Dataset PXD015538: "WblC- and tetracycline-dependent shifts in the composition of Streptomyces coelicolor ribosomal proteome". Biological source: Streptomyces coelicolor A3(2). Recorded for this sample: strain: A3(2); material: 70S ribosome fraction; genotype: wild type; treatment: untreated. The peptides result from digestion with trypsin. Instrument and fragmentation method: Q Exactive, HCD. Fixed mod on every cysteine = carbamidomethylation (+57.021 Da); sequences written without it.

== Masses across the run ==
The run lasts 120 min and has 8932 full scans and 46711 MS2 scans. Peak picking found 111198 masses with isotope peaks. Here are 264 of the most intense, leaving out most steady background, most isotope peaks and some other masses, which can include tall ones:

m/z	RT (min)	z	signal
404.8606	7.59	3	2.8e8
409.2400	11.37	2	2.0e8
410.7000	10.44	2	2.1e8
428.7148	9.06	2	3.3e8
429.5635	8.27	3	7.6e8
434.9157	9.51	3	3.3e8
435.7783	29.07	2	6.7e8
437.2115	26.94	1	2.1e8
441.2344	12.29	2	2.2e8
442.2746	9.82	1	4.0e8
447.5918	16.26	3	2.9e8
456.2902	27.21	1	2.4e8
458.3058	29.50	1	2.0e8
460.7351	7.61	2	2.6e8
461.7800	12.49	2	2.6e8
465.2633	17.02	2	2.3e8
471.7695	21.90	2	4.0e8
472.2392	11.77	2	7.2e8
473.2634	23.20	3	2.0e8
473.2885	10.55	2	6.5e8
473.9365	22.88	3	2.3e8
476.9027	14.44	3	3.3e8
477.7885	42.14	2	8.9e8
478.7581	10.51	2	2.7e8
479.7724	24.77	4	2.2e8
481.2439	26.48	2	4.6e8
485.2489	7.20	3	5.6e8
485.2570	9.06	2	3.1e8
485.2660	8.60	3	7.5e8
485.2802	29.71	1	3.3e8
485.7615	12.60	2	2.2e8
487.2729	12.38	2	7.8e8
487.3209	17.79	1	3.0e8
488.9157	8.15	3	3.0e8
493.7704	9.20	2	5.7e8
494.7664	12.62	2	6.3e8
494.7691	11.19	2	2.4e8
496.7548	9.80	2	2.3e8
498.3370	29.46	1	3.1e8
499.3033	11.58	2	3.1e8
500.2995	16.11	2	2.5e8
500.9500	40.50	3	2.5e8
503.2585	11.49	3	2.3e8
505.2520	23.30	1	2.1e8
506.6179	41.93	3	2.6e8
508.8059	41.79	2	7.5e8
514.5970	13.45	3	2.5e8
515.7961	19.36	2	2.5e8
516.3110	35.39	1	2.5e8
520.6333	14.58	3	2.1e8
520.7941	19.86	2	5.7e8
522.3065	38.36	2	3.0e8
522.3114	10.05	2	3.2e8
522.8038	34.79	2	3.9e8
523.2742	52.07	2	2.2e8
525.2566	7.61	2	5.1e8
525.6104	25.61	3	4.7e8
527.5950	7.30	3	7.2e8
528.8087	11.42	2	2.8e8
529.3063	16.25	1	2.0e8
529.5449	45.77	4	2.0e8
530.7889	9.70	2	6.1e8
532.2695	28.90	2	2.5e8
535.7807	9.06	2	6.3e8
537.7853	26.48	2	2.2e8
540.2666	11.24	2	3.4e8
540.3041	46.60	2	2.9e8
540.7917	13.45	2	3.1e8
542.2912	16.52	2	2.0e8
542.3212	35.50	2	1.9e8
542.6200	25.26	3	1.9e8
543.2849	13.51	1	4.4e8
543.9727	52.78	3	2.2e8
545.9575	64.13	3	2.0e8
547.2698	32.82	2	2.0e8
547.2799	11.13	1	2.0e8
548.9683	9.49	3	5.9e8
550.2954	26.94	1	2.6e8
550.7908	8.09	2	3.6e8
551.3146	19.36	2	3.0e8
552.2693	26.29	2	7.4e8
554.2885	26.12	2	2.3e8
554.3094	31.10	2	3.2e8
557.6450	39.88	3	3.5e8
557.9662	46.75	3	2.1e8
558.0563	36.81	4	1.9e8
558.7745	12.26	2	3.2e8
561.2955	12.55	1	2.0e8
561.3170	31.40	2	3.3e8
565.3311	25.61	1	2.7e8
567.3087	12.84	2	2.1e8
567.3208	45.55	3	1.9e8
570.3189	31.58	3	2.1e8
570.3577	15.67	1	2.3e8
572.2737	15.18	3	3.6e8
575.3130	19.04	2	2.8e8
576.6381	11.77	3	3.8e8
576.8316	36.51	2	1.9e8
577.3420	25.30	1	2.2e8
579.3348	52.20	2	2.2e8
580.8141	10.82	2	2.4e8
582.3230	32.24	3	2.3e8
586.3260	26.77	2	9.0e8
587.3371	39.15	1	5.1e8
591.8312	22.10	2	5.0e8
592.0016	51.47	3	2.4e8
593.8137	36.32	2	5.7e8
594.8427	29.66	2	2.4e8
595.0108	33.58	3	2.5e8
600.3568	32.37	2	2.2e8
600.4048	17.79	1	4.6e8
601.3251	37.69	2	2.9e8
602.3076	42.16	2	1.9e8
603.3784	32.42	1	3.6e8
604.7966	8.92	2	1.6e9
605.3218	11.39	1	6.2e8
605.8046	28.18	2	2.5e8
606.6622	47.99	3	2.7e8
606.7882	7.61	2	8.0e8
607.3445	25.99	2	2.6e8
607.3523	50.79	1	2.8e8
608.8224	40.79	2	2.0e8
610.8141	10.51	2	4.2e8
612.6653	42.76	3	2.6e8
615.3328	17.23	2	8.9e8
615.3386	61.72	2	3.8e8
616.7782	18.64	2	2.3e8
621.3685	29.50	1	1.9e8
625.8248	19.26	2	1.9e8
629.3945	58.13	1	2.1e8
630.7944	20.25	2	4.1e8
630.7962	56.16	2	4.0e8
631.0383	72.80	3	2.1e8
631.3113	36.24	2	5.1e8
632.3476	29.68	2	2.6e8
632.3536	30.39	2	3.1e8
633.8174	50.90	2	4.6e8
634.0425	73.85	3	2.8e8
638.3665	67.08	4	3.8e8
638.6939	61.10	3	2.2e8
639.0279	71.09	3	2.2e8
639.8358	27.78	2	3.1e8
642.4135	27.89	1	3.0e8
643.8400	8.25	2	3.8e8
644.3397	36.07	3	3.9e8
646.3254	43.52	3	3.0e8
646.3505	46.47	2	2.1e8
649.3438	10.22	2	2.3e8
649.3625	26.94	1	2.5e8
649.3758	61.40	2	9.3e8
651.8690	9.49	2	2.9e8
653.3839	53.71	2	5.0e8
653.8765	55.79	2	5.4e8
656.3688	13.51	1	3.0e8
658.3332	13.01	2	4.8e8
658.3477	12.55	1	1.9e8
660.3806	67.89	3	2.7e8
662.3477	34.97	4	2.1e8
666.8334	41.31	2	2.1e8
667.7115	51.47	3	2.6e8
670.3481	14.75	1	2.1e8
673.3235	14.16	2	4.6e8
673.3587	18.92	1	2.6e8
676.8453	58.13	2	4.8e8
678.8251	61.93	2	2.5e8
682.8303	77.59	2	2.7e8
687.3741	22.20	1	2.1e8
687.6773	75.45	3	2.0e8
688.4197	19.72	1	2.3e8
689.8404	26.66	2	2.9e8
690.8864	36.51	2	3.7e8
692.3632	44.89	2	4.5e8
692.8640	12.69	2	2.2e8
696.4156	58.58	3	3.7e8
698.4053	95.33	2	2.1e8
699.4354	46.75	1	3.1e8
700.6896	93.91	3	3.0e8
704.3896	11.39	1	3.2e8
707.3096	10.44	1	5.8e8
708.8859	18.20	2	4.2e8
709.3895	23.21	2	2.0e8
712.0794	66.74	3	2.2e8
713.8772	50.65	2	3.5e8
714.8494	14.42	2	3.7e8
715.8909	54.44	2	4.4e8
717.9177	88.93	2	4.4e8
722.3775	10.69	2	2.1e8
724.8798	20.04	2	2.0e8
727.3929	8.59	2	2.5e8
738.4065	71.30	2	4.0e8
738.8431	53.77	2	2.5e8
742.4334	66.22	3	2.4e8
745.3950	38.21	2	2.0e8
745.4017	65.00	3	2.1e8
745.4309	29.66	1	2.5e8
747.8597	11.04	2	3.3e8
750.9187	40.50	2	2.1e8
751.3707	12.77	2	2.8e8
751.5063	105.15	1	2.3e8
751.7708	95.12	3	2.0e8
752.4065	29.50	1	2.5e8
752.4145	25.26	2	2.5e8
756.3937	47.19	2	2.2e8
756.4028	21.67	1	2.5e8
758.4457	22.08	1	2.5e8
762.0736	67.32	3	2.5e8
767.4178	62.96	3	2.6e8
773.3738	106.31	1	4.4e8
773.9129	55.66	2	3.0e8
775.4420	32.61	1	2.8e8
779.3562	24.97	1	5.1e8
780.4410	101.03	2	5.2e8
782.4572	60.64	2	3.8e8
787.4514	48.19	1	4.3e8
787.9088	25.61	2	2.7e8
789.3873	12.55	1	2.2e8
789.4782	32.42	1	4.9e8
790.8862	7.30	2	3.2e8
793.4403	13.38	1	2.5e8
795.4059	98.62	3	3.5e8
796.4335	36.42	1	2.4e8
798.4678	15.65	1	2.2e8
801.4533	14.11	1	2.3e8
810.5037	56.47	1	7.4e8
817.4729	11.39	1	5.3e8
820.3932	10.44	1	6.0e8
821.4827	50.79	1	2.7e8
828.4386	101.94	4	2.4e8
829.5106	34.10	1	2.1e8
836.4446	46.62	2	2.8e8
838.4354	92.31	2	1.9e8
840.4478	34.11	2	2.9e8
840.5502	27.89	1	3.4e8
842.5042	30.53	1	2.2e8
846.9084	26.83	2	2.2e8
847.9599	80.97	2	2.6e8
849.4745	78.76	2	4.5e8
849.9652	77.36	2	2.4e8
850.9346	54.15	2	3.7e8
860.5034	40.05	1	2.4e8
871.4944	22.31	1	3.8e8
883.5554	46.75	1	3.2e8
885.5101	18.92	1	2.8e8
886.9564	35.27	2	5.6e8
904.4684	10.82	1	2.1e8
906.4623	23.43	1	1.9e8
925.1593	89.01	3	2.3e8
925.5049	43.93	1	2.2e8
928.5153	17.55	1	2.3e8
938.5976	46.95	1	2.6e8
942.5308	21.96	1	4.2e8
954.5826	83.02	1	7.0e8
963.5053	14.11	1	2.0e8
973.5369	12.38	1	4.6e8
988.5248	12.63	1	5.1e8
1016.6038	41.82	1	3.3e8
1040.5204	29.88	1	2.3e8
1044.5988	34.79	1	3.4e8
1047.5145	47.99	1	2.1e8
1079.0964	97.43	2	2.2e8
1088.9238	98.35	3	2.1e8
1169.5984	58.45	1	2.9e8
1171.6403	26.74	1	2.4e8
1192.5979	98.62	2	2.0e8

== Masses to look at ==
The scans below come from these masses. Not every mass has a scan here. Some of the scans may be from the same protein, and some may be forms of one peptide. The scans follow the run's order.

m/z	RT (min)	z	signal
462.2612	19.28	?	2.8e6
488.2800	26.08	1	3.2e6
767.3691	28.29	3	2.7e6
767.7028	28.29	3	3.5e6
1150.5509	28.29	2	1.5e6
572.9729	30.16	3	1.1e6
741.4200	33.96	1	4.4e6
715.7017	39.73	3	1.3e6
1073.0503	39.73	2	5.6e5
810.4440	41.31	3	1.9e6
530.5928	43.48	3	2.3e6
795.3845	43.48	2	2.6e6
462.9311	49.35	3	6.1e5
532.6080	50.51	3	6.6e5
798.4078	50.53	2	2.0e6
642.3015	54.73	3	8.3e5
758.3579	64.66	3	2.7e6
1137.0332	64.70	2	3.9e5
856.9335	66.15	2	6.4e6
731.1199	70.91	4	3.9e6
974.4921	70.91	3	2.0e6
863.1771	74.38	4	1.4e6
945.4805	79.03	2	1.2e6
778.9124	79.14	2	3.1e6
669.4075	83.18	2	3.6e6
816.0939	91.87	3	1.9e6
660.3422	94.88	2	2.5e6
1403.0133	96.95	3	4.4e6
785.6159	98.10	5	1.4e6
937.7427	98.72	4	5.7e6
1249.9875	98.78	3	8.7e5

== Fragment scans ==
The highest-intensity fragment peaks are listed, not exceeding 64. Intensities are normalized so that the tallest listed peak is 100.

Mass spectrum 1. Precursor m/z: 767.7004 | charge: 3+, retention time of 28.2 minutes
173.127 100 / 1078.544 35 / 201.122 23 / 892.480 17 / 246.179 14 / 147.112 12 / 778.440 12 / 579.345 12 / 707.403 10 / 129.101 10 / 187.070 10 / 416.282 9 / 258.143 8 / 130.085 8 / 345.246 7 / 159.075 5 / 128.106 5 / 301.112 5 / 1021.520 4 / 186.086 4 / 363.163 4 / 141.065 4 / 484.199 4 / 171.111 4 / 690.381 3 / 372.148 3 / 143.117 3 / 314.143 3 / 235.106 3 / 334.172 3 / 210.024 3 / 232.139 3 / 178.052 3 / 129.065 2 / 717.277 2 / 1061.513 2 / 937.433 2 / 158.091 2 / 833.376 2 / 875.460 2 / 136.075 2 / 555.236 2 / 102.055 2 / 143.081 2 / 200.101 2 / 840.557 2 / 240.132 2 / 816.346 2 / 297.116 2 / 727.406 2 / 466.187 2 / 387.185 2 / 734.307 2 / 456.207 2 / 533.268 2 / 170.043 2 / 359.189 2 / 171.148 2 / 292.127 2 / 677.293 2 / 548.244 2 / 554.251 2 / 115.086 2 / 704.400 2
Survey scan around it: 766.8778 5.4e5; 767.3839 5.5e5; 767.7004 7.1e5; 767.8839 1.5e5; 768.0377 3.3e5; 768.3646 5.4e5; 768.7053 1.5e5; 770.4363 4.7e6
Plausible peptides:
1. AAGQVVEAGREQQVAEGCLDGR at M+1 [long shot]
Source protein: Uncharacterized protein (SCO6019, O69849), if the peptide is right
Fragment annotation:
ion	m/z
imm(E)	102.06
a2	115.09
b2	143.08
y1-NH3	158.09
b3	200.10
y2	232.14
y6	677.29
y17 2+	937.43

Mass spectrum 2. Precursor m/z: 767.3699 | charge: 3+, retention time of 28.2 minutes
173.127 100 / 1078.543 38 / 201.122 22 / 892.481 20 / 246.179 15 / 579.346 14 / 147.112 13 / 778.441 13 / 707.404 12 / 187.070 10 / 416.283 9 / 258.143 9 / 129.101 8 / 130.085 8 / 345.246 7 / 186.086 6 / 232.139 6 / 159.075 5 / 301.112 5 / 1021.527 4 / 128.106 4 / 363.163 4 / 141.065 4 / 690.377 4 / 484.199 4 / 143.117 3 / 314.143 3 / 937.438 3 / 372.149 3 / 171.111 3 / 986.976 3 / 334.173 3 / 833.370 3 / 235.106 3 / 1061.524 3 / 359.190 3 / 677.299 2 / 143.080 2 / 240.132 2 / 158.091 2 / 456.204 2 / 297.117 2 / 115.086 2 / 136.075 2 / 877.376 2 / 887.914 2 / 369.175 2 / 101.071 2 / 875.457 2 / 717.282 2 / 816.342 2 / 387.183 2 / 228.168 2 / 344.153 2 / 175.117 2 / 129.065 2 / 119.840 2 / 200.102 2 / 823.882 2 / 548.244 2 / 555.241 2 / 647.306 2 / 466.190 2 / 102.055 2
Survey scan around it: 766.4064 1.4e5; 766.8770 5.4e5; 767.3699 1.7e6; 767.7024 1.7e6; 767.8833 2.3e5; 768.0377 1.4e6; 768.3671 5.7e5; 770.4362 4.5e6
Plausible peptides:
1. AAGQVVEAGREQQVAEGCLDGR [very likely]
Source protein: Uncharacterized protein (SCO6019, O69849)
Fragment annotation:
ion	m/z
imm(Q)	101.07
imm(E)	102.06
a2	115.09
b2	143.08
y1-NH3	158.09
y1	175.12
b3	200.10
y2	232.14
y6	677.30
y8	877.38
y17 2+	937.44
y18 2+	986.98

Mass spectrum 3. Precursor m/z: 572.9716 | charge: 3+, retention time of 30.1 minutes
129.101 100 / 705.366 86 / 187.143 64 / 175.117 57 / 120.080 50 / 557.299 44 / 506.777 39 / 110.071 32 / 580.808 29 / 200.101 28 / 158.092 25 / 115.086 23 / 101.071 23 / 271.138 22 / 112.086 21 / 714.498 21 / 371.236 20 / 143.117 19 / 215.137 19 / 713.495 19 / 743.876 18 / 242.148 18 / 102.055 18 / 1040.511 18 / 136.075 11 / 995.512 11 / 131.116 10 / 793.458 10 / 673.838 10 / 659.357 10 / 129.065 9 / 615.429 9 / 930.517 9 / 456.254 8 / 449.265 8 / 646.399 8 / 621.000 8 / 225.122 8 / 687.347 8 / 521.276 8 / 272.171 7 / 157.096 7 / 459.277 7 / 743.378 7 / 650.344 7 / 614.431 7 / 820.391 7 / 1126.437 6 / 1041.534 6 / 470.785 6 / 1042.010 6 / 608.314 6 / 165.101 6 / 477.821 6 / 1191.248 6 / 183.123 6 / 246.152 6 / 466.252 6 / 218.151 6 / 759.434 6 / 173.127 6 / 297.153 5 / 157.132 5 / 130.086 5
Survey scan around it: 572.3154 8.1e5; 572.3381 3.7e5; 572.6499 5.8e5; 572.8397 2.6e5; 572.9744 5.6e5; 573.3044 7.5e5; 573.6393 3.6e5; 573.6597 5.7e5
Plausible peptides:
1. TLRADLARDPSFQAR [near certain]
Source protein: Probable serine/threonine-protein kinase SCO3848 (SCO3848, Q9XA16)
Fragment annotation:
ion	m/z
imm(Q)	101.07
imm(R-NH3)	112.09
imm(F)	120.08
y1-NH3	158.09
y1	175.12
a2	187.14
internal QA	200.10
b2	215.14
y2	246.15
b3	371.24
b8 2+	449.27
internal LRAD	456.25
b9 2+	506.78
y4	521.28
b5	557.30
y10 2+	580.81
y5	608.31
y12 2+	673.84
y6-H2O	687.35
y6	705.37
y13-NH3 2+	743.38
y7	820.39
b9-NH3	995.51

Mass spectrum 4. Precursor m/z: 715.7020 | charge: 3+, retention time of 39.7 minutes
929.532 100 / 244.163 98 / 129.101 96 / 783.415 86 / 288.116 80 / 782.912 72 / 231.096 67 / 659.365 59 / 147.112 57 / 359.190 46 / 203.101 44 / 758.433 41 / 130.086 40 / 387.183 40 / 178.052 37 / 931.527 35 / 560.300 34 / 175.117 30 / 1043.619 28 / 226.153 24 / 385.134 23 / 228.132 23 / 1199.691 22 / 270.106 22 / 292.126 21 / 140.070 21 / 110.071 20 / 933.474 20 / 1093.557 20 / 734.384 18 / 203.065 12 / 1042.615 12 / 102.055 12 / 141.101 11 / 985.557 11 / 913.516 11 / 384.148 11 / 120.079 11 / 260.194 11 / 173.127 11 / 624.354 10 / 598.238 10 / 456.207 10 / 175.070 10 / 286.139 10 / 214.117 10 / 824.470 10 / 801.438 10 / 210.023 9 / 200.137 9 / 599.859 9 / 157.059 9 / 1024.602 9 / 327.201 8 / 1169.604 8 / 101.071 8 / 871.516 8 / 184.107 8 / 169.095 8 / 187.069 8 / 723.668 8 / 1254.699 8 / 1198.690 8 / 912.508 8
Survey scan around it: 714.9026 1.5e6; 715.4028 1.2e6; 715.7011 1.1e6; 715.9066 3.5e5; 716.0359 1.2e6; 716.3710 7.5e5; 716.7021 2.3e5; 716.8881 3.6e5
Plausible peptides:
1. QGTDVDKESTVNLVVSTGAPK [very likely]
Source protein: Probable serine/threonine-protein kinase SCO3848 (SCO3848, Q9XA16)
Fragment annotation:
ion	m/z
a1	101.07
imm(E)	102.06
y1-H2O	129.10
y1-NH3	130.09
y1	147.11
y2-H2O	226.15
y5-H2O 2+	228.13
y2	244.16
b3-NH3	270.11
internal VNL	327.20
b4-H2O	384.15
b4-NH3	385.13
y6	560.30
b6-H2O	598.24
y7	659.37
y8	758.43
y9	871.52
y10	985.56
y13-H2O	1254.70

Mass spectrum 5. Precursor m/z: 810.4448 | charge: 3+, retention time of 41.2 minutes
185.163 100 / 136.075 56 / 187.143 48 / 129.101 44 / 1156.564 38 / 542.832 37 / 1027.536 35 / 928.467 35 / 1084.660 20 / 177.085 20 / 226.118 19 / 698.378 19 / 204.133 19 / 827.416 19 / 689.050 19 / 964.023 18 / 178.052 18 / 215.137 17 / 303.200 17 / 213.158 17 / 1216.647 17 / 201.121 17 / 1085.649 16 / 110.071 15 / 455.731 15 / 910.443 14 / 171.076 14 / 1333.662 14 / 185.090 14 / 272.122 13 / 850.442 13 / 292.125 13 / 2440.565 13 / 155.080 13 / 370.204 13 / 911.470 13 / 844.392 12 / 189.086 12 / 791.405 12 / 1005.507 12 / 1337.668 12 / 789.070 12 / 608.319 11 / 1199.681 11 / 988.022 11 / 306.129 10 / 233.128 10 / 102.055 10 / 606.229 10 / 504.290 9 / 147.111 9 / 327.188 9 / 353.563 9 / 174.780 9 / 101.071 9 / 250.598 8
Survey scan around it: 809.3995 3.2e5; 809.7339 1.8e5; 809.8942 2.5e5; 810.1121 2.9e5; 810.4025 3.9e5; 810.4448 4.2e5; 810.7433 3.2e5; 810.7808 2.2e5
Plausible peptides:
1. VISTTPQSSTQVDPGSKVTIVVGK at M+1 [very likely]
Source protein: Probable serine/threonine-protein kinase SCO3848 (SCO3848, Q9XA16)
Fragment annotation:
ion	m/z
imm(Q)	101.07
y1-H2O	129.10
y1	147.11
a2	185.16
y2	204.13
b2	213.16
y3	303.20
internal PGSK	370.20
y11 2+	542.83
y19 2+	964.02
b20-NH3 2+	1005.51
y11	1084.66
y12	1199.68

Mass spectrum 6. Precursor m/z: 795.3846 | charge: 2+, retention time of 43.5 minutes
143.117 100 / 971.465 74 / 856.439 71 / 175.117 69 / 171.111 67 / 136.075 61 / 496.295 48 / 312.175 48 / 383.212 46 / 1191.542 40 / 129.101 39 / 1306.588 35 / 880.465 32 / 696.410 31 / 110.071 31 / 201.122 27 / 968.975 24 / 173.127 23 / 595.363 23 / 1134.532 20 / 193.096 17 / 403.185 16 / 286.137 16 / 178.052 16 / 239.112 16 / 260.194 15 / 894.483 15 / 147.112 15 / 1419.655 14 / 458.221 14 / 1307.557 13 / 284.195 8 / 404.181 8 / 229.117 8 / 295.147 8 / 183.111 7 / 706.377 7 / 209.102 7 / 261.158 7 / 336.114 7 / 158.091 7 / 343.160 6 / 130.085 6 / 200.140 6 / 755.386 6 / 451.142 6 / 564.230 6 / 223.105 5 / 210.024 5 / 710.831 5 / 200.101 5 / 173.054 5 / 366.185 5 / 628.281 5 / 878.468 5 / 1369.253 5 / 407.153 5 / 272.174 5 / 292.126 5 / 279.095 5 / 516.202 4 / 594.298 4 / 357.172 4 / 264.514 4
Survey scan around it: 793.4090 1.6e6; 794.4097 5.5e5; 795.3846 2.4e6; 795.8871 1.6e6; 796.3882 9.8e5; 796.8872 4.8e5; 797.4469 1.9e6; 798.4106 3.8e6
Plausible peptides:
1. AVLDGYDCTVLAHR [near certain]
Source protein: Uncharacterized protein (SCO6019, O69849)
Fragment annotation:
ion	m/z
imm(H)	110.07
imm(Y)	136.08
a2	143.12
y1-NH3	158.09
b2	171.11
internal DG	173.05
internal TV-CO	173.13
y1	175.12
internal TV-H2O	183.11
internal TV	201.12
internal AH	209.10
internal LD	229.12
internal YD	279.10
b3	284.20
internal LDG	286.14
y2-NH3	295.15
y2	312.18
internal DGY	336.11
y3-NH3	366.19
y3	383.21
internal DGYD	451.14
y4	496.30
y5	595.36
y6	696.41
y7	856.44
y8	971.47
y9	1134.53
y10	1191.54
y12	1419.66

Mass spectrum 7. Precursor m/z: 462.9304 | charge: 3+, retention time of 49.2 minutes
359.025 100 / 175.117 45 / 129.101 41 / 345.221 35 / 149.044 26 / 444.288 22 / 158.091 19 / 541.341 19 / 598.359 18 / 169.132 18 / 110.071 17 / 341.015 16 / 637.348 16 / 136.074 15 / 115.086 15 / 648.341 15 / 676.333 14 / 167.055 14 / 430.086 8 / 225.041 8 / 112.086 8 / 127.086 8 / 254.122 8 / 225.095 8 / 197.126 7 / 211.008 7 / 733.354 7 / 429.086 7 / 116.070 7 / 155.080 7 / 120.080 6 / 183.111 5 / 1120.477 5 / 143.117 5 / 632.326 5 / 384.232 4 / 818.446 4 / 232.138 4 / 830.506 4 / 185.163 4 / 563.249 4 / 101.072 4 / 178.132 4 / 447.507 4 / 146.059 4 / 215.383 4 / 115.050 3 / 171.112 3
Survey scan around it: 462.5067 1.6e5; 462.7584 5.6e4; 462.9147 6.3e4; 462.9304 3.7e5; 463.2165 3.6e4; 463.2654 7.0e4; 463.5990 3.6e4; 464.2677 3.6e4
Plausible peptides:
1. LGGRYELGPVLGR [near certain]
Source protein: Probable serine/threonine-protein kinase SCO3848 (SCO3848, Q9XA16)
Fragment annotation:
ion	m/z
imm(R-NH3)	112.09
imm(Y)	136.07
a2	143.12
y1-NH3	158.09
b2	171.11
y1	175.12
y2	232.14
y3	345.22
b4	384.23
y4	444.29
y5	541.34
y6	598.36
y12 2+	637.35
a6	648.34
b6	676.33

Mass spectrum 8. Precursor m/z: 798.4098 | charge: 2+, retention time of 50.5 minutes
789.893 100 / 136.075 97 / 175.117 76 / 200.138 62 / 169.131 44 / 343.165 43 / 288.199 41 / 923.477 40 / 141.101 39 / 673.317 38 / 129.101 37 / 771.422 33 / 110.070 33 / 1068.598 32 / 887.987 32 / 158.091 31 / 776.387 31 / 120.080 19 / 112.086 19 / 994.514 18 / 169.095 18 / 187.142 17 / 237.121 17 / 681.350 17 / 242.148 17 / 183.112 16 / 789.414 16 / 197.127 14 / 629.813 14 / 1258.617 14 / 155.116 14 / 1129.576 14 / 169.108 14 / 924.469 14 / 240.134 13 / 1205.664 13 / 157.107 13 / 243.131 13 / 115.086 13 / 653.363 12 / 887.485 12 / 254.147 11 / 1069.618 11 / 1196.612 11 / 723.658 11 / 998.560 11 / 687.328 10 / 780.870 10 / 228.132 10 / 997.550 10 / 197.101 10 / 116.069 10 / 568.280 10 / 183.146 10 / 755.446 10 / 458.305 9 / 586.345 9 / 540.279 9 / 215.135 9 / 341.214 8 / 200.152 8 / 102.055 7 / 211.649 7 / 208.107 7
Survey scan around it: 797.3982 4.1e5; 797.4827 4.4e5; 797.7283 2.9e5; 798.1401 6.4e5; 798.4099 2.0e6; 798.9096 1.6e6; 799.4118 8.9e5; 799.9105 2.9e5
Plausible peptides:
1. RGEGPALIEAYTYR [very likely]
Source protein: Branched-chain alpha keto acid dehydrogenase E1 alpha subunit (bkdA1, Q9XA60)
Fragment annotation:
ion	m/z
imm(E)	102.06
imm(R-NH3)	112.09
imm(Y)	136.08
y1-H2O	157.11
y1-NH3	158.09
y1	175.12
b2-NH3	197.10
b3	343.17
a6	540.28
b6	568.28
b12 2+	629.81
a7	653.36
y5	673.32
b7	681.35
parent-NH3 2+	789.89
b9	923.48
b10	994.51
y10	1196.61
b12	1258.62

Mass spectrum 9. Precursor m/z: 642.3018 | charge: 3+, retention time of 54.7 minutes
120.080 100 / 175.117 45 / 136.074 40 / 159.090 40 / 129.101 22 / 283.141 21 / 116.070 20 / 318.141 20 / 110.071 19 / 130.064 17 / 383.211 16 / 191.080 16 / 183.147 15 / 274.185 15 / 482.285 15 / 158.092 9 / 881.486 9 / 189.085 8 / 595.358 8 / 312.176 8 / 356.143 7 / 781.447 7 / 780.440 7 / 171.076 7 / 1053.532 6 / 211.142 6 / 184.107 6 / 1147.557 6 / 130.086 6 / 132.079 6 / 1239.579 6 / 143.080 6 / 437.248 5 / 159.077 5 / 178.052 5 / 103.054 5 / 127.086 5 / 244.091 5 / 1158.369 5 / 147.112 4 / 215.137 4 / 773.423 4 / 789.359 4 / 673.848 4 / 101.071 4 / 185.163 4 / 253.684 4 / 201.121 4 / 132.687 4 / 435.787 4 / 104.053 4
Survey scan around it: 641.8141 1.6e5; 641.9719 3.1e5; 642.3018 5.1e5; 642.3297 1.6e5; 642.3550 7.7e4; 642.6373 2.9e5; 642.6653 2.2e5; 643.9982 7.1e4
Plausible peptides:
1. STFYWADGDTGQIVAHR at M+1 [near certain]
Source protein: Uncharacterized protein (SCO6019, O69849)
Fragment annotation:
ion	m/z
imm(Q)	101.07
imm(H)	110.07
imm(F)	120.08
imm(Y)	136.07
y1-NH3	158.09
imm(W)	159.09
b2-H2O	171.08
y1	175.12
b2	189.09
internal ADG	244.09
y2	312.18
b3-H2O	318.14
y3	383.21
y5	595.36
y7	780.44
y7 isotope	781.45
y8	881.49
y10	1053.53

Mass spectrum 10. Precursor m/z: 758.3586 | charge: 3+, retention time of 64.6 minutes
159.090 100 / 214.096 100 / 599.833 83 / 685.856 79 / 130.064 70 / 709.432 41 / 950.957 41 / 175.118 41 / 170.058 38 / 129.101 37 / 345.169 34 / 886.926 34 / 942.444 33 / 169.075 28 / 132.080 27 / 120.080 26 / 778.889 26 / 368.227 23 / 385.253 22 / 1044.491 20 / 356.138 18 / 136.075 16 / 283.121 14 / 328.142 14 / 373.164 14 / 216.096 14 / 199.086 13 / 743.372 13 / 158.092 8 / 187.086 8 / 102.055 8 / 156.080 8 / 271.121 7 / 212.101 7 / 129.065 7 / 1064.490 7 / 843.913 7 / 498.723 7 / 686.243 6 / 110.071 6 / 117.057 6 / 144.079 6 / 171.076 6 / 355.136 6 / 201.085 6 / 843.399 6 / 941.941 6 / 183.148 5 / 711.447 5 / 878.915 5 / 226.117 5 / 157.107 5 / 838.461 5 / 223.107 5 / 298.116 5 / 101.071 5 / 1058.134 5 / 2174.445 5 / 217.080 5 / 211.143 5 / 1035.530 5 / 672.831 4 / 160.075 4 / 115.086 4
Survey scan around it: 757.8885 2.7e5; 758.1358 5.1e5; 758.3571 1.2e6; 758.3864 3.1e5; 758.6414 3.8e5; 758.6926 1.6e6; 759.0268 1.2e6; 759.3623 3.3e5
Plausible peptides:
1. WWQSEADGDFGREPNIPLR [near certain]
Source protein: Uncharacterized protein (SCO6019, O69849)
Fragment annotation:
ion	m/z
imm(Q)	101.07
imm(E)	102.06
imm(F)	120.08
y1-H2O	157.11
y1-NH3	158.09
imm(W)	159.09
y1	175.12
internal IP-CO	183.15
internal EA	201.09
internal IP	211.14
internal PN	212.10
internal QS	216.10
internal SE	217.08
a2	345.17
y3-NH3	368.23
b2	373.16
y3	385.25
y10 2+	599.83
y12 2+	685.86
y6	709.43
y13 2+	743.37
y14 2+	778.89
y16 2+	886.93
y17-H2O 2+	941.94
y17-NH3 2+	942.44
y17 2+	950.96

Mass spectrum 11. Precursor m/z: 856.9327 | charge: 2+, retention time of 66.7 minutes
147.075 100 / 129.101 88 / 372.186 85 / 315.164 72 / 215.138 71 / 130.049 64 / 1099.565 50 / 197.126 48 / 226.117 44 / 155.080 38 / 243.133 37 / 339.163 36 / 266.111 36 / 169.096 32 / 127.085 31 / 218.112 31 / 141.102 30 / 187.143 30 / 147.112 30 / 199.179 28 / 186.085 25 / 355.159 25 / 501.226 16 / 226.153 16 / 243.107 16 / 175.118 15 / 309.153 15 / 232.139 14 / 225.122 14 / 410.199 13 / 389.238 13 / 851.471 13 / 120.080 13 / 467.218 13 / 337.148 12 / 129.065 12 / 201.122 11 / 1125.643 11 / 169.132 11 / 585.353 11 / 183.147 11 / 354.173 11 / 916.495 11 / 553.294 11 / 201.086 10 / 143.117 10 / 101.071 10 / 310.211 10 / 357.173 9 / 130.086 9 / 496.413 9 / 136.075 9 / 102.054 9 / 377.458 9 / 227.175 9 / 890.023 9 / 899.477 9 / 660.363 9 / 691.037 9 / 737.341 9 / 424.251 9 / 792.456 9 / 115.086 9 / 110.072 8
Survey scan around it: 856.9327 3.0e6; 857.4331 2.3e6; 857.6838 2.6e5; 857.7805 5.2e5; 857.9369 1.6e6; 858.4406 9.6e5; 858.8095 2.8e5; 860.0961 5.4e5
Plausible peptides:
1. EINAGLLTSEAIEGPAQ [near certain]
Source protein: DNA-directed RNA polymerase subunit omega (rpoZ, Q9KXS1)
Fragment annotation:
ion	m/z
imm(Q)	101.07
a1	102.05
internal GP-CO	127.09
y1-H2O	129.07
y1-NH3	130.05
internal PA-CO	141.10
y1	147.08
internal GP	155.08
internal PA	169.10
internal NA	186.09
internal LL-CO	199.18
y2-NH3	201.09
a2	215.14
y2	218.11
b2-H2O	225.12
internal GPA	226.12
internal LL	227.18
internal NAG	243.11
b2	243.13
y3	315.16
b3-H2O	339.16
y4-H2O	354.17
y4-NH3	355.16
b3	357.17
y4	372.19
b4-H2O	410.20
b5-H2O	467.22
y5	501.23
b9	899.48
b11	1099.57

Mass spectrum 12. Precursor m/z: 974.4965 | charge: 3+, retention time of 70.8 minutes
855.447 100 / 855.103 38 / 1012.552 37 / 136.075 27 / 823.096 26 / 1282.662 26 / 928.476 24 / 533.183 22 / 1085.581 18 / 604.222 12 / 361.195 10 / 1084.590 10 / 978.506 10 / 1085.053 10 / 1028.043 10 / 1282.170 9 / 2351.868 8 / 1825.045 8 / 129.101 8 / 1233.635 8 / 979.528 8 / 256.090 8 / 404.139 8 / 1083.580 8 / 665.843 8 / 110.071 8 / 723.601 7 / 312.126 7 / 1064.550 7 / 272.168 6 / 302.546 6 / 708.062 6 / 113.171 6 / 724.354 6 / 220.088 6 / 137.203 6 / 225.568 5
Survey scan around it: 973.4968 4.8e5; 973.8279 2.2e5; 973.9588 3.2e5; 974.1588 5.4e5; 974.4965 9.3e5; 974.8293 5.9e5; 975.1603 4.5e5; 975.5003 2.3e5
Plausible peptides:
1. GGDGAPPTVDVVHAIQYQTARPVTEWR at M+1 [toss-up]
Source protein: Uncharacterized protein (SCO6019, O69849), if the peptide is right
Fragment annotation:
ion	m/z
imm(H)	110.07
imm(Y)	136.08
y2	361.20
y15 2+	928.48
y18 2+	1085.05
y21 2+	1233.64
y22 2+	1282.17
y22 2+ isotope	1282.66

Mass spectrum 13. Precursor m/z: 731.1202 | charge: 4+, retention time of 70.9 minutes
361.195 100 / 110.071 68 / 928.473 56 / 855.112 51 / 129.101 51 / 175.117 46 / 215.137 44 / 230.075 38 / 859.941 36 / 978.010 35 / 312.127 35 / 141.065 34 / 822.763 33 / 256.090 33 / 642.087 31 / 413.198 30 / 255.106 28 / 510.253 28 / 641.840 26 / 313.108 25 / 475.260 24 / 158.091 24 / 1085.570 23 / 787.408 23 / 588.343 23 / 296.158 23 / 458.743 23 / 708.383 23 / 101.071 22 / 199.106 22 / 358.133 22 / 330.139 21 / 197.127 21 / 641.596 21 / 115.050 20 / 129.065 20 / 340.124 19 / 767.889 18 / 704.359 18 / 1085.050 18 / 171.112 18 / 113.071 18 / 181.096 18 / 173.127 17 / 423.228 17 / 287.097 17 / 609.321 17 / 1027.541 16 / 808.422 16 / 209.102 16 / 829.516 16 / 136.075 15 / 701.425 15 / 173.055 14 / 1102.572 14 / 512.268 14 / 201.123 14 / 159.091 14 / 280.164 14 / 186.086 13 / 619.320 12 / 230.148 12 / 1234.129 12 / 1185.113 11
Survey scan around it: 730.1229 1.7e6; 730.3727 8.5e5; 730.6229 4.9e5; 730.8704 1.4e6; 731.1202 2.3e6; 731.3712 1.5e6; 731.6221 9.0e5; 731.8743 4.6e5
Plausible peptides:
1. GGDGAPPTVDVVHAIQYQTARPVTEWR at M+1 [near certain]
Source protein: Uncharacterized protein (SCO6019, O69849)
Fragment annotation:
ion	m/z
imm(Q)	101.07
imm(H)	110.07
b2	115.05
internal GA	129.07
imm(Y)	136.08
y1-NH3	158.09
imm(W)	159.09
internal PT-CO	171.11
internal GD	173.06
internal TV-CO	173.13
y1	175.12
internal PT-H2O	181.10
internal PV	197.13
internal PT	199.11
internal TV	201.12
internal HA	209.10
b3	230.08
b4	287.10
internal PPT	296.16
a5	330.14
b5-H2O	340.12
b5	358.13
y2	361.20
internal PTVD	413.20
internal PPTVD	510.25
internal PTVDV	512.27
internal PPTVDV	609.32
y15 3+	619.32
y12 2+	767.89
y6	787.41
y21 3+	822.76
y22 3+	855.11
y14 2+	859.94
y15 2+	928.47
y16 2+	978.01
y17 2+	1027.54
y18 2+	1085.05
y20 2+	1185.11

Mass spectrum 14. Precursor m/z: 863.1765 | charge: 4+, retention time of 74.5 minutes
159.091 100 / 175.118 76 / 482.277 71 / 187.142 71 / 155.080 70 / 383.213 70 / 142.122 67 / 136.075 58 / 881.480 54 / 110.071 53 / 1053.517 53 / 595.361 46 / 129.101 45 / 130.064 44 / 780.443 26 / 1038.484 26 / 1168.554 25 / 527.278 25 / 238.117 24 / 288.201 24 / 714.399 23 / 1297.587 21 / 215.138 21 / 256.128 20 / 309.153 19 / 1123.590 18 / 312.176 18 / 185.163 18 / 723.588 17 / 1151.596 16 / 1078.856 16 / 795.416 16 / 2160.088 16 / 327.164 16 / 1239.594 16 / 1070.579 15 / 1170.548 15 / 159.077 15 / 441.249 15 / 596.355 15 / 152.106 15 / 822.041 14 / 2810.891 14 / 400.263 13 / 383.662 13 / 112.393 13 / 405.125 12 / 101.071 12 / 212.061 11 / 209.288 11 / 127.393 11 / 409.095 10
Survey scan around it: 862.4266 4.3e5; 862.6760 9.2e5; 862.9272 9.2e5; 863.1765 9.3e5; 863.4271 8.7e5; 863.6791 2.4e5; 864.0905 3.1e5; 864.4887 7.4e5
Plausible peptides:
1. ITPGTASLLETAPDRSTFYWADGDTGQIVAHR at M+3 [very likely]
Source protein: Uncharacterized protein (SCO6019, O69849)
Fragment annotation:
ion	m/z
imm(Q)	101.07
imm(H)	110.07
imm(Y)	136.08
internal PG	155.08
imm(W)	159.09
y1	175.12
a2	187.14
b2	215.14
internal TPG-H2O	238.12
internal TPG	256.13
y2	312.18
internal PGTA	327.16
y3	383.21
y8 2+	441.25
y4	482.28
y10 2+	527.28
y5	595.36
y7	780.44
y22 3+	822.04
y8	881.48
y11	1168.55
y12	1239.59

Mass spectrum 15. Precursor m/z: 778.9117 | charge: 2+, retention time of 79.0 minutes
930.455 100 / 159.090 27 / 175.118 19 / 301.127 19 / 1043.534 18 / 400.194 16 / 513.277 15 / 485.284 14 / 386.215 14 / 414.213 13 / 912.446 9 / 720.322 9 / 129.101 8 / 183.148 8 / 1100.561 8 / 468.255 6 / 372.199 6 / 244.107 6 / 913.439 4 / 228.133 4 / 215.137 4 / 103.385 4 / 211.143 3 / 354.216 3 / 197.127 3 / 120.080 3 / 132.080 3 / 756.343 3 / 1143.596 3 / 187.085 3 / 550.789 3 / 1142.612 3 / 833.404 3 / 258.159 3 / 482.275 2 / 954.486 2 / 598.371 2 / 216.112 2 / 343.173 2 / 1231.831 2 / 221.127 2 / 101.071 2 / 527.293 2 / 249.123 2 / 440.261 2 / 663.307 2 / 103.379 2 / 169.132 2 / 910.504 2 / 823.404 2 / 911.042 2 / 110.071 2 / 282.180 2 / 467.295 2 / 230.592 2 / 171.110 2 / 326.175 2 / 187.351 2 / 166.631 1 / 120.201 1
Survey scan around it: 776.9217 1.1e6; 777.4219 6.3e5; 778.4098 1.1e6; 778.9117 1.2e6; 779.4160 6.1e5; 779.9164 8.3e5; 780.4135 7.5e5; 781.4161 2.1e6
Plausible peptides:
1. LGGWVIPLGGASTGDR at M+1 [near certain]
Source protein: Uncharacterized protein (SCO6019, O69849)
Fragment annotation:
ion	m/z
imm(W)	159.09
b2	171.11
y1	175.12
internal IP-CO	183.15
internal IP	211.14
internal GW-CO	216.11
b3	228.13
internal GW	244.11
internal GGW	301.13
internal GWV	343.17
a4	386.22
internal GGWV	400.19
b4	414.21
a5	485.28
b5	513.28
y7	663.31
y8	720.32
y9	833.40
y10-H2O	912.45
y10-NH3	913.44
y10	930.46
y11	1043.53
y12	1142.61

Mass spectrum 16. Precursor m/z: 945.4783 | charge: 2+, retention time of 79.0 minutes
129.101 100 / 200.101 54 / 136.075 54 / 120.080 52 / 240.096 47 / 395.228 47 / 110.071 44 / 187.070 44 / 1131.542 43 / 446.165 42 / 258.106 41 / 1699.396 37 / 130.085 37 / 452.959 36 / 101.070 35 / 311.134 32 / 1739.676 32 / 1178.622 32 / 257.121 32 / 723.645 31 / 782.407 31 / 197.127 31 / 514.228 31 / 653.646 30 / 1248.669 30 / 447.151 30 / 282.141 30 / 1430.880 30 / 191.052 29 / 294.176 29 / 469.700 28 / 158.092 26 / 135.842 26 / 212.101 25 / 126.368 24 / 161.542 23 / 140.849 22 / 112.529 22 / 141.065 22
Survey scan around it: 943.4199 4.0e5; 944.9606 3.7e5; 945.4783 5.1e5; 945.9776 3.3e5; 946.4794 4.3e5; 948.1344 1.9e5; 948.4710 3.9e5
Plausible peptides:
1. ADAQQQADNIDLVLTFK [very likely]
Source protein: Probable serine/threonine-protein kinase SCO3848 (SCO3848, Q9XA16)
Fragment annotation:
ion	m/z
imm(Q)	101.07
imm(F)	120.08
y1-H2O	129.10
y1-NH3	130.09
b2	187.07
b3-H2O	240.10
b3	258.11
y2	294.18
y3	395.23
b5	514.23
y11	1248.67

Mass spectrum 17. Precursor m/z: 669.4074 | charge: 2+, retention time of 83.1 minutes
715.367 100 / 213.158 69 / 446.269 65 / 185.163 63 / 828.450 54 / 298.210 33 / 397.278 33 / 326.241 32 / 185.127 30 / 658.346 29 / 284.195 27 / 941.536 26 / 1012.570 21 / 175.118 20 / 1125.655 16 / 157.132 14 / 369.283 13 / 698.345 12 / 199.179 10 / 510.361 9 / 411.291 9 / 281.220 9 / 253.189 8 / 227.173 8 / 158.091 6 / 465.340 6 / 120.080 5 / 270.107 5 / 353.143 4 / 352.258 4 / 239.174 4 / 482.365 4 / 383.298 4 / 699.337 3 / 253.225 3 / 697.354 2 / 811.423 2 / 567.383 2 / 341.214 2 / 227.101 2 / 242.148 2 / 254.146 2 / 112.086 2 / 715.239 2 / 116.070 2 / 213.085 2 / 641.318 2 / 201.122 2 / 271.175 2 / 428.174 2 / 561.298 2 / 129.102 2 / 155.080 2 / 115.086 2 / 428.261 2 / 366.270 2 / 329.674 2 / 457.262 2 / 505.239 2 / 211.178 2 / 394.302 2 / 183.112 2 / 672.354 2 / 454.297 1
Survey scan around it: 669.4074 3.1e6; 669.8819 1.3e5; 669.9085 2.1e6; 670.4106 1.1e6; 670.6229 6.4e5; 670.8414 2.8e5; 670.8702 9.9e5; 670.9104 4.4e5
Plausible peptides:
1. IVLALIGPDGTLR [near certain]
Source protein: Uncharacterized protein (SCO6019, O69849)
Fragment annotation:
ion	m/z
imm(R-NH3)	112.09
internal GP	155.08
internal LA-CO	157.13
y1-NH3	158.09
y1	175.12
internal LA	185.13
a2	185.16
internal LI-CO	199.18
internal PD	213.09
b2	213.16
internal LI	227.17
internal GPD	270.11
y2-NH3	271.18
internal VLA	284.20
internal LAL	298.21
b3	326.24
y6 2+	329.67
a4	369.28
b4	397.28
internal LALI	411.29
y4-H2O	428.26
y4	446.27
a5	482.37
b5	510.36
y5	561.30
y6-NH3	641.32
y6	658.35
y7-H2O	697.35
y7-NH3	698.35
y7	715.37
y8-NH3	811.42
y8	828.45
y9	941.54
y10	1012.57
y11	1125.66

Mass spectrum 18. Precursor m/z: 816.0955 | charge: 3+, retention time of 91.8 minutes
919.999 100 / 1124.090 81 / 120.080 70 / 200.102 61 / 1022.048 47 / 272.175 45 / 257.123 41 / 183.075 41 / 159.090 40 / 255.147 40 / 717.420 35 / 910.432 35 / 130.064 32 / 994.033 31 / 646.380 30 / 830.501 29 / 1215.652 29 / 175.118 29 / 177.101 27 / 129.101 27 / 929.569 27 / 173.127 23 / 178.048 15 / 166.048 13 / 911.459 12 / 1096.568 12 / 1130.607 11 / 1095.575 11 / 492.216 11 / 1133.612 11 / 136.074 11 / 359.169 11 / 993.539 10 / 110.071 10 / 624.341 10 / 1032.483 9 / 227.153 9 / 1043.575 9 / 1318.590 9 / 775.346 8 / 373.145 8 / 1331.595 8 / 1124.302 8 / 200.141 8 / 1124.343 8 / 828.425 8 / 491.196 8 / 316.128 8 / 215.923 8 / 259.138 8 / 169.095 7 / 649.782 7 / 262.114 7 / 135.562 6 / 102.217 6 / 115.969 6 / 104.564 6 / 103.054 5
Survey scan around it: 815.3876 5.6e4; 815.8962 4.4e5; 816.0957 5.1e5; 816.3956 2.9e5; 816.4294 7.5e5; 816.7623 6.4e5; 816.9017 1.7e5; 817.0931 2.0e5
Plausible peptides:
1. AQGFGFPGVRVDGNDVLASLAVTR [very likely]
Source protein: Branched-chain alpha keto acid dehydrogenase E1 alpha subunit (bkdA1, Q9XA60)
Fragment annotation:
ion	m/z
imm(F)	120.08
y1	175.12
b2-NH3	183.08
b2	200.10
b3	257.12
y2-NH3	259.14
internal GFPG	359.17
internal PGVRVD	624.34
y6	646.38
y7	717.42
y8	830.50
y18 2+	920.00
y9	929.57
y19 2+	993.54
y20 2+	1022.05
y21 2+	1095.58
y22 2+	1124.09
y12	1215.65

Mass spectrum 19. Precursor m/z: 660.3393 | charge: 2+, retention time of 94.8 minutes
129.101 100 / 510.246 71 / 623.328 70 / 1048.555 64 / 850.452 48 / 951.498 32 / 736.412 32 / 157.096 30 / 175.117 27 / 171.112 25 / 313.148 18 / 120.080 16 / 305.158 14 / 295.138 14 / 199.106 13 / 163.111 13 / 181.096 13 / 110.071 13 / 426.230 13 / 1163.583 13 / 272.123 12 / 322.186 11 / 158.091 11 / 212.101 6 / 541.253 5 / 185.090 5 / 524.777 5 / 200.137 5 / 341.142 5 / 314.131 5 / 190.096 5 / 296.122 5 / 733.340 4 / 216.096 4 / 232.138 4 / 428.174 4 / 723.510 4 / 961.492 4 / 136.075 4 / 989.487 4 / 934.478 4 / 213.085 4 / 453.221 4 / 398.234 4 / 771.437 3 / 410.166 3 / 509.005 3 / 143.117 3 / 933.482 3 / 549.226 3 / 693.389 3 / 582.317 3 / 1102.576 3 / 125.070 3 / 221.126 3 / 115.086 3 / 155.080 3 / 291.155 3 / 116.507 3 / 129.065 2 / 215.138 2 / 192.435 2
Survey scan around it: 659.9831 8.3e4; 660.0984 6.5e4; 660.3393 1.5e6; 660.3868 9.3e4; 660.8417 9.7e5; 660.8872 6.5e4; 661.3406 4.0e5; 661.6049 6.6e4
Plausible peptides:
1. GVDPTNLLGMFR [near certain]
Source protein: Branched-chain alpha keto acid dehydrogenase E1 alpha subunit (bkdA1, Q9XA60)
Fragment annotation:
ion	m/z
imm(F)	120.08
a2	129.10
internal LG-CO	143.12
b2	157.10
y1-NH3	158.09
internal LG	171.11
y1	175.12
internal PT-H2O	181.10
internal DP-CO	185.09
internal PT	199.11
internal DP	213.09
internal TN	216.10
b3	272.12
internal PTN-H2O	295.14
internal DPT-H2O	296.12
y2-NH3	305.16
internal PTN	313.15
internal DPT	314.13
y2	322.19
internal NLLG	398.23
internal PTNL	426.23
internal DPTN	428.17
y3	453.22
y4	510.25
y9 2+	524.78
y5	623.33
y6	736.41
y7	850.45
y8-H2O	933.48
y8-NH3	934.48
y8	951.50
y9	1048.56
y10	1163.58

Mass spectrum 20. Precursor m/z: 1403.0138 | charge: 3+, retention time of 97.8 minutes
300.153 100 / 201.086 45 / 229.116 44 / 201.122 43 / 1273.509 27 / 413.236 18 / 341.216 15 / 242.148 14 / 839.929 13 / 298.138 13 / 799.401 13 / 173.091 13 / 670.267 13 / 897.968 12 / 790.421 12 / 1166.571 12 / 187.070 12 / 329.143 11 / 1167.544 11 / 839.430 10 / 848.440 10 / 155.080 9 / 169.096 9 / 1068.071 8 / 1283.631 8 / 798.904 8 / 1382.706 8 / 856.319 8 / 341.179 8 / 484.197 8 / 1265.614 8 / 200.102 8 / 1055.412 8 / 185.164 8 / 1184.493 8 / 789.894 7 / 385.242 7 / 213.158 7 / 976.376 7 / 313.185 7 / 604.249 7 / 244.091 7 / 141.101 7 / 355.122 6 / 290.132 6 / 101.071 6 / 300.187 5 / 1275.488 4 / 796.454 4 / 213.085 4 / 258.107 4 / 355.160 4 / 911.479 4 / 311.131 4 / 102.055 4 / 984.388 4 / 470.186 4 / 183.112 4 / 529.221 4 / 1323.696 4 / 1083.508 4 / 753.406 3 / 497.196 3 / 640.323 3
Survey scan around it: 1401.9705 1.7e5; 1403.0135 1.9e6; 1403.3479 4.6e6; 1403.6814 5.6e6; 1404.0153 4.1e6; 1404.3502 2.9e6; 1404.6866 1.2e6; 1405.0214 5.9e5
Plausible peptides: not identified

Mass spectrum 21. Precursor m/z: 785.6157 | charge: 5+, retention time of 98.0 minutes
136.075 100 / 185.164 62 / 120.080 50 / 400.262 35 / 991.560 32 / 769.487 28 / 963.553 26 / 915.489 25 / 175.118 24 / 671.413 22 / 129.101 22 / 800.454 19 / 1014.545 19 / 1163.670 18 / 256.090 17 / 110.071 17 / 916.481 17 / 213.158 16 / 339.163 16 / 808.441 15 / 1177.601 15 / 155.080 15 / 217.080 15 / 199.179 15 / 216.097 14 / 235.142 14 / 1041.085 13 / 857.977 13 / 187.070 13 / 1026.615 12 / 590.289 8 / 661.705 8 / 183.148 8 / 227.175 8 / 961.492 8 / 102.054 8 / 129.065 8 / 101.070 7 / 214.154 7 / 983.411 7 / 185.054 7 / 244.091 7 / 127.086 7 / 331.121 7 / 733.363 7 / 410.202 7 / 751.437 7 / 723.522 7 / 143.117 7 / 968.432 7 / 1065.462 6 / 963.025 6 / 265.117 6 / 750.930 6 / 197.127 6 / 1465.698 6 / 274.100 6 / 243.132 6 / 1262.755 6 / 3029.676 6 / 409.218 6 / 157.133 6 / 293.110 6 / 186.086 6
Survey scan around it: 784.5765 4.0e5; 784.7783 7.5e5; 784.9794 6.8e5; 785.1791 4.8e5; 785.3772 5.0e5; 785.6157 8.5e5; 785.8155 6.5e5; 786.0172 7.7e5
Plausible peptides:
1. QINAYYSQLGEGLLEYVGPLVDTHVHEKPLSIALR at M+1 [very likely]
Source protein: DNA-directed RNA polymerase subunit omega (rpoZ, Q9KXS1)
Fragment annotation:
ion	m/z
a1	101.07
imm(E)	102.05
imm(H)	110.07
imm(Y)	136.08
y1	175.12
a2	214.15
internal GEG	244.09
b3-NH3	339.16
b4-H2O	409.22
b4-NH3	410.20
b5	590.29
y13 2+	750.93
y13 2+ isotope	751.44
y7	769.49
y14 2+	808.44
y15 2+	857.98
y17 2+	963.03
b8	968.43
y18 2+	991.56
y9	1026.62
y19 2+	1041.09
y10	1163.67
y11	1262.76

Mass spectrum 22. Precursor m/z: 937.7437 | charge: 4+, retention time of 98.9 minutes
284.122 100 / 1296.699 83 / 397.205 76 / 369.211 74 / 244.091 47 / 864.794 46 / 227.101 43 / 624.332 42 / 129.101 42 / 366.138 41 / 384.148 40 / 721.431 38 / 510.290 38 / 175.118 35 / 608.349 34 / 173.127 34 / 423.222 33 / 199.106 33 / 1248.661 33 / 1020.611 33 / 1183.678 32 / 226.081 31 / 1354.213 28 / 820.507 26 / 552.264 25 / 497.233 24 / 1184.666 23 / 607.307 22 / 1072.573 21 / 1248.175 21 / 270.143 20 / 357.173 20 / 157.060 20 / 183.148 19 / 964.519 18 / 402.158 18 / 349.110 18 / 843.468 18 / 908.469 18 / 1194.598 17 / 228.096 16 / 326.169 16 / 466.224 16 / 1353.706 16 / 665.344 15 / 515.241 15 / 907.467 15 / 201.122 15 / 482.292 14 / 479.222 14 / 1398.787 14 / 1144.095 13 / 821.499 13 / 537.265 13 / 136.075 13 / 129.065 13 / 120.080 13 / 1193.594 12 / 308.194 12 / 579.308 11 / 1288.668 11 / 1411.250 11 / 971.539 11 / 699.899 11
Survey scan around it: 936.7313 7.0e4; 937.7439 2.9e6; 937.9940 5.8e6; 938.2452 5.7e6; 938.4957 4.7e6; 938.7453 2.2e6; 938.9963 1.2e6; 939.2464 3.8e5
Plausible peptides:
1. SSSISAPEGIINPPIDELLEATDSKYSLVIYAAKR [very likely]
Source protein: DNA-directed RNA polymerase subunit omega (rpoZ, Q9KXS1)
Fragment annotation:
ion	m/z
imm(Y)	136.08
b2-H2O	157.06
y1	175.12
b3-H2O	244.09
internal PEG	284.12
internal PPI	308.19
internal PID	326.17
b4-H2O	357.17
internal ISAP	369.21
internal PEGI	397.21
internal PPID	423.22
internal SKYS	466.22
internal PEGII	510.29
b6-H2O	515.24
internal PPIDE	552.26
y5	608.35
internal PEGIIN	624.33
internal PPIDEL	665.34
y12 2+	699.90
y6	721.43
y7	820.51
y15 2+	843.47
y23 3+	864.79
y17 2+	964.52
y9	1020.61
y29 3+	1072.57
y10	1183.68
y22 2+	1248.18
y23 2+	1296.70
y24 2+	1353.71
y24 2+ isotope	1354.21
y12	1398.79

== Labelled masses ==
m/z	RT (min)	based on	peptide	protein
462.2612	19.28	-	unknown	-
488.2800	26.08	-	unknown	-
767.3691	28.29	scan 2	AAGQVVEAGREQQVAEGCLDGR	Uncharacterized protein (O69849)
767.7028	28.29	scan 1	AAGQVVEAGREQQVAEGCLDGR at M+1 (only a guess)	Uncharacterized protein (O69849), if the peptide is right
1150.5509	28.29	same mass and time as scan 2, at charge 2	AAGQVVEAGREQQVAEGCLDGR	Uncharacterized protein (O69849)
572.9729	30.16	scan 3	TLRADLARDPSFQAR	SCO3848
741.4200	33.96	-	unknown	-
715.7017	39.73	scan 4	QGTDVDKESTVNLVVSTGAPK	SCO3848
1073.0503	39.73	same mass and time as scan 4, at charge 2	QGTDVDKESTVNLVVSTGAPK	SCO3848
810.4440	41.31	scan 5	VISTTPQSSTQVDPGSKVTIVVGK at M+1	SCO3848
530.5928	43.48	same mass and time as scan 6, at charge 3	AVLDGYDCTVLAHR	Uncharacterized protein (O69849)
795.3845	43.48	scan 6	AVLDGYDCTVLAHR	Uncharacterized protein (O69849)
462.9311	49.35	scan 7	LGGRYELGPVLGR	SCO3848
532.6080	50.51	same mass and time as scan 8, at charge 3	RGEGPALIEAYTYR	bkdA1
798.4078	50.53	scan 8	RGEGPALIEAYTYR	bkdA1
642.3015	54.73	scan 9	STFYWADGDTGQIVAHR at M+1	Uncharacterized protein (O69849)
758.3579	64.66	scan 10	WWQSEADGDFGREPNIPLR	Uncharacterized protein (O69849)
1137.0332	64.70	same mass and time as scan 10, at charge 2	WWQSEADGDFGREPNIPLR	Uncharacterized protein (O69849)
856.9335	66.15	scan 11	EINAGLLTSEAIEGPAQ	rpoZ
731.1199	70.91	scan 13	GGDGAPPTVDVVHAIQYQTARPVTEWR at M+1	Uncharacterized protein (O69849)
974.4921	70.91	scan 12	GGDGAPPTVDVVHAIQYQTARPVTEWR at M+1 (uncertain)	Uncharacterized protein (O69849), if the peptide is right
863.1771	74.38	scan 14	ITPGTASLLETAPDRSTFYWADGDTGQIVAHR at M+3	Uncharacterized protein (O69849)
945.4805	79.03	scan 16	ADAQQQADNIDLVLTFK	SCO3848
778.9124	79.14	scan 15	LGGWVIPLGGASTGDR at M+1	Uncharacterized protein (O69849)
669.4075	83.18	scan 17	IVLALIGPDGTLR	Uncharacterized protein (O69849)
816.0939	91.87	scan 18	AQGFGFPGVRVDGNDVLASLAVTR	bkdA1
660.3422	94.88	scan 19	GVDPTNLLGMFR	bkdA1
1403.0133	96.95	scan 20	unknown	-
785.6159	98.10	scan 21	QINAYYSQLGEGLLEYVGPLVDTHVHEKPLSIALR at M+1	rpoZ
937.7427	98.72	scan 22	SSSISAPEGIINPPIDELLEATDSKYSLVIYAAKR	rpoZ
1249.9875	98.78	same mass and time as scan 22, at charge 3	SSSISAPEGIINPPIDELLEATDSKYSLVIYAAKR	rpoZ

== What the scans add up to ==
- Scans 2, 6, 9, 10, 13, 14, 15 and 17: 8 peptides of Uncharacterized protein (SCO6019, O69849). These scans cover residues 14-35, 101-127, 215-281, 287-300 and 343-355 of its 373 residues. Scans 1 and 12 may belong here too.
- Scans 3, 4, 5, 7 and 16: 5 peptides of Probable serine/threonine-protein kinase SCO3848 (SCO3848, Q9XA16). These scans cover residues 7-19, 41-55, 394-410, 429-449 and 557-580 of its 673 residues.
- Scans 8, 18 and 19: 3 peptides of Branched-chain alpha keto acid dehydrogenase E1 alpha subunit (bkdA1, Q9XA60). These scans cover residues 156-167, 266-289 and 297-310 of its 417 residues.
- Scans 11, 21 and 22: 3 peptides of DNA-directed RNA polymerase subunit omega (rpoZ, Q9KXS1). These scans cover residues 2-36 and 39-90 of its 90 residues.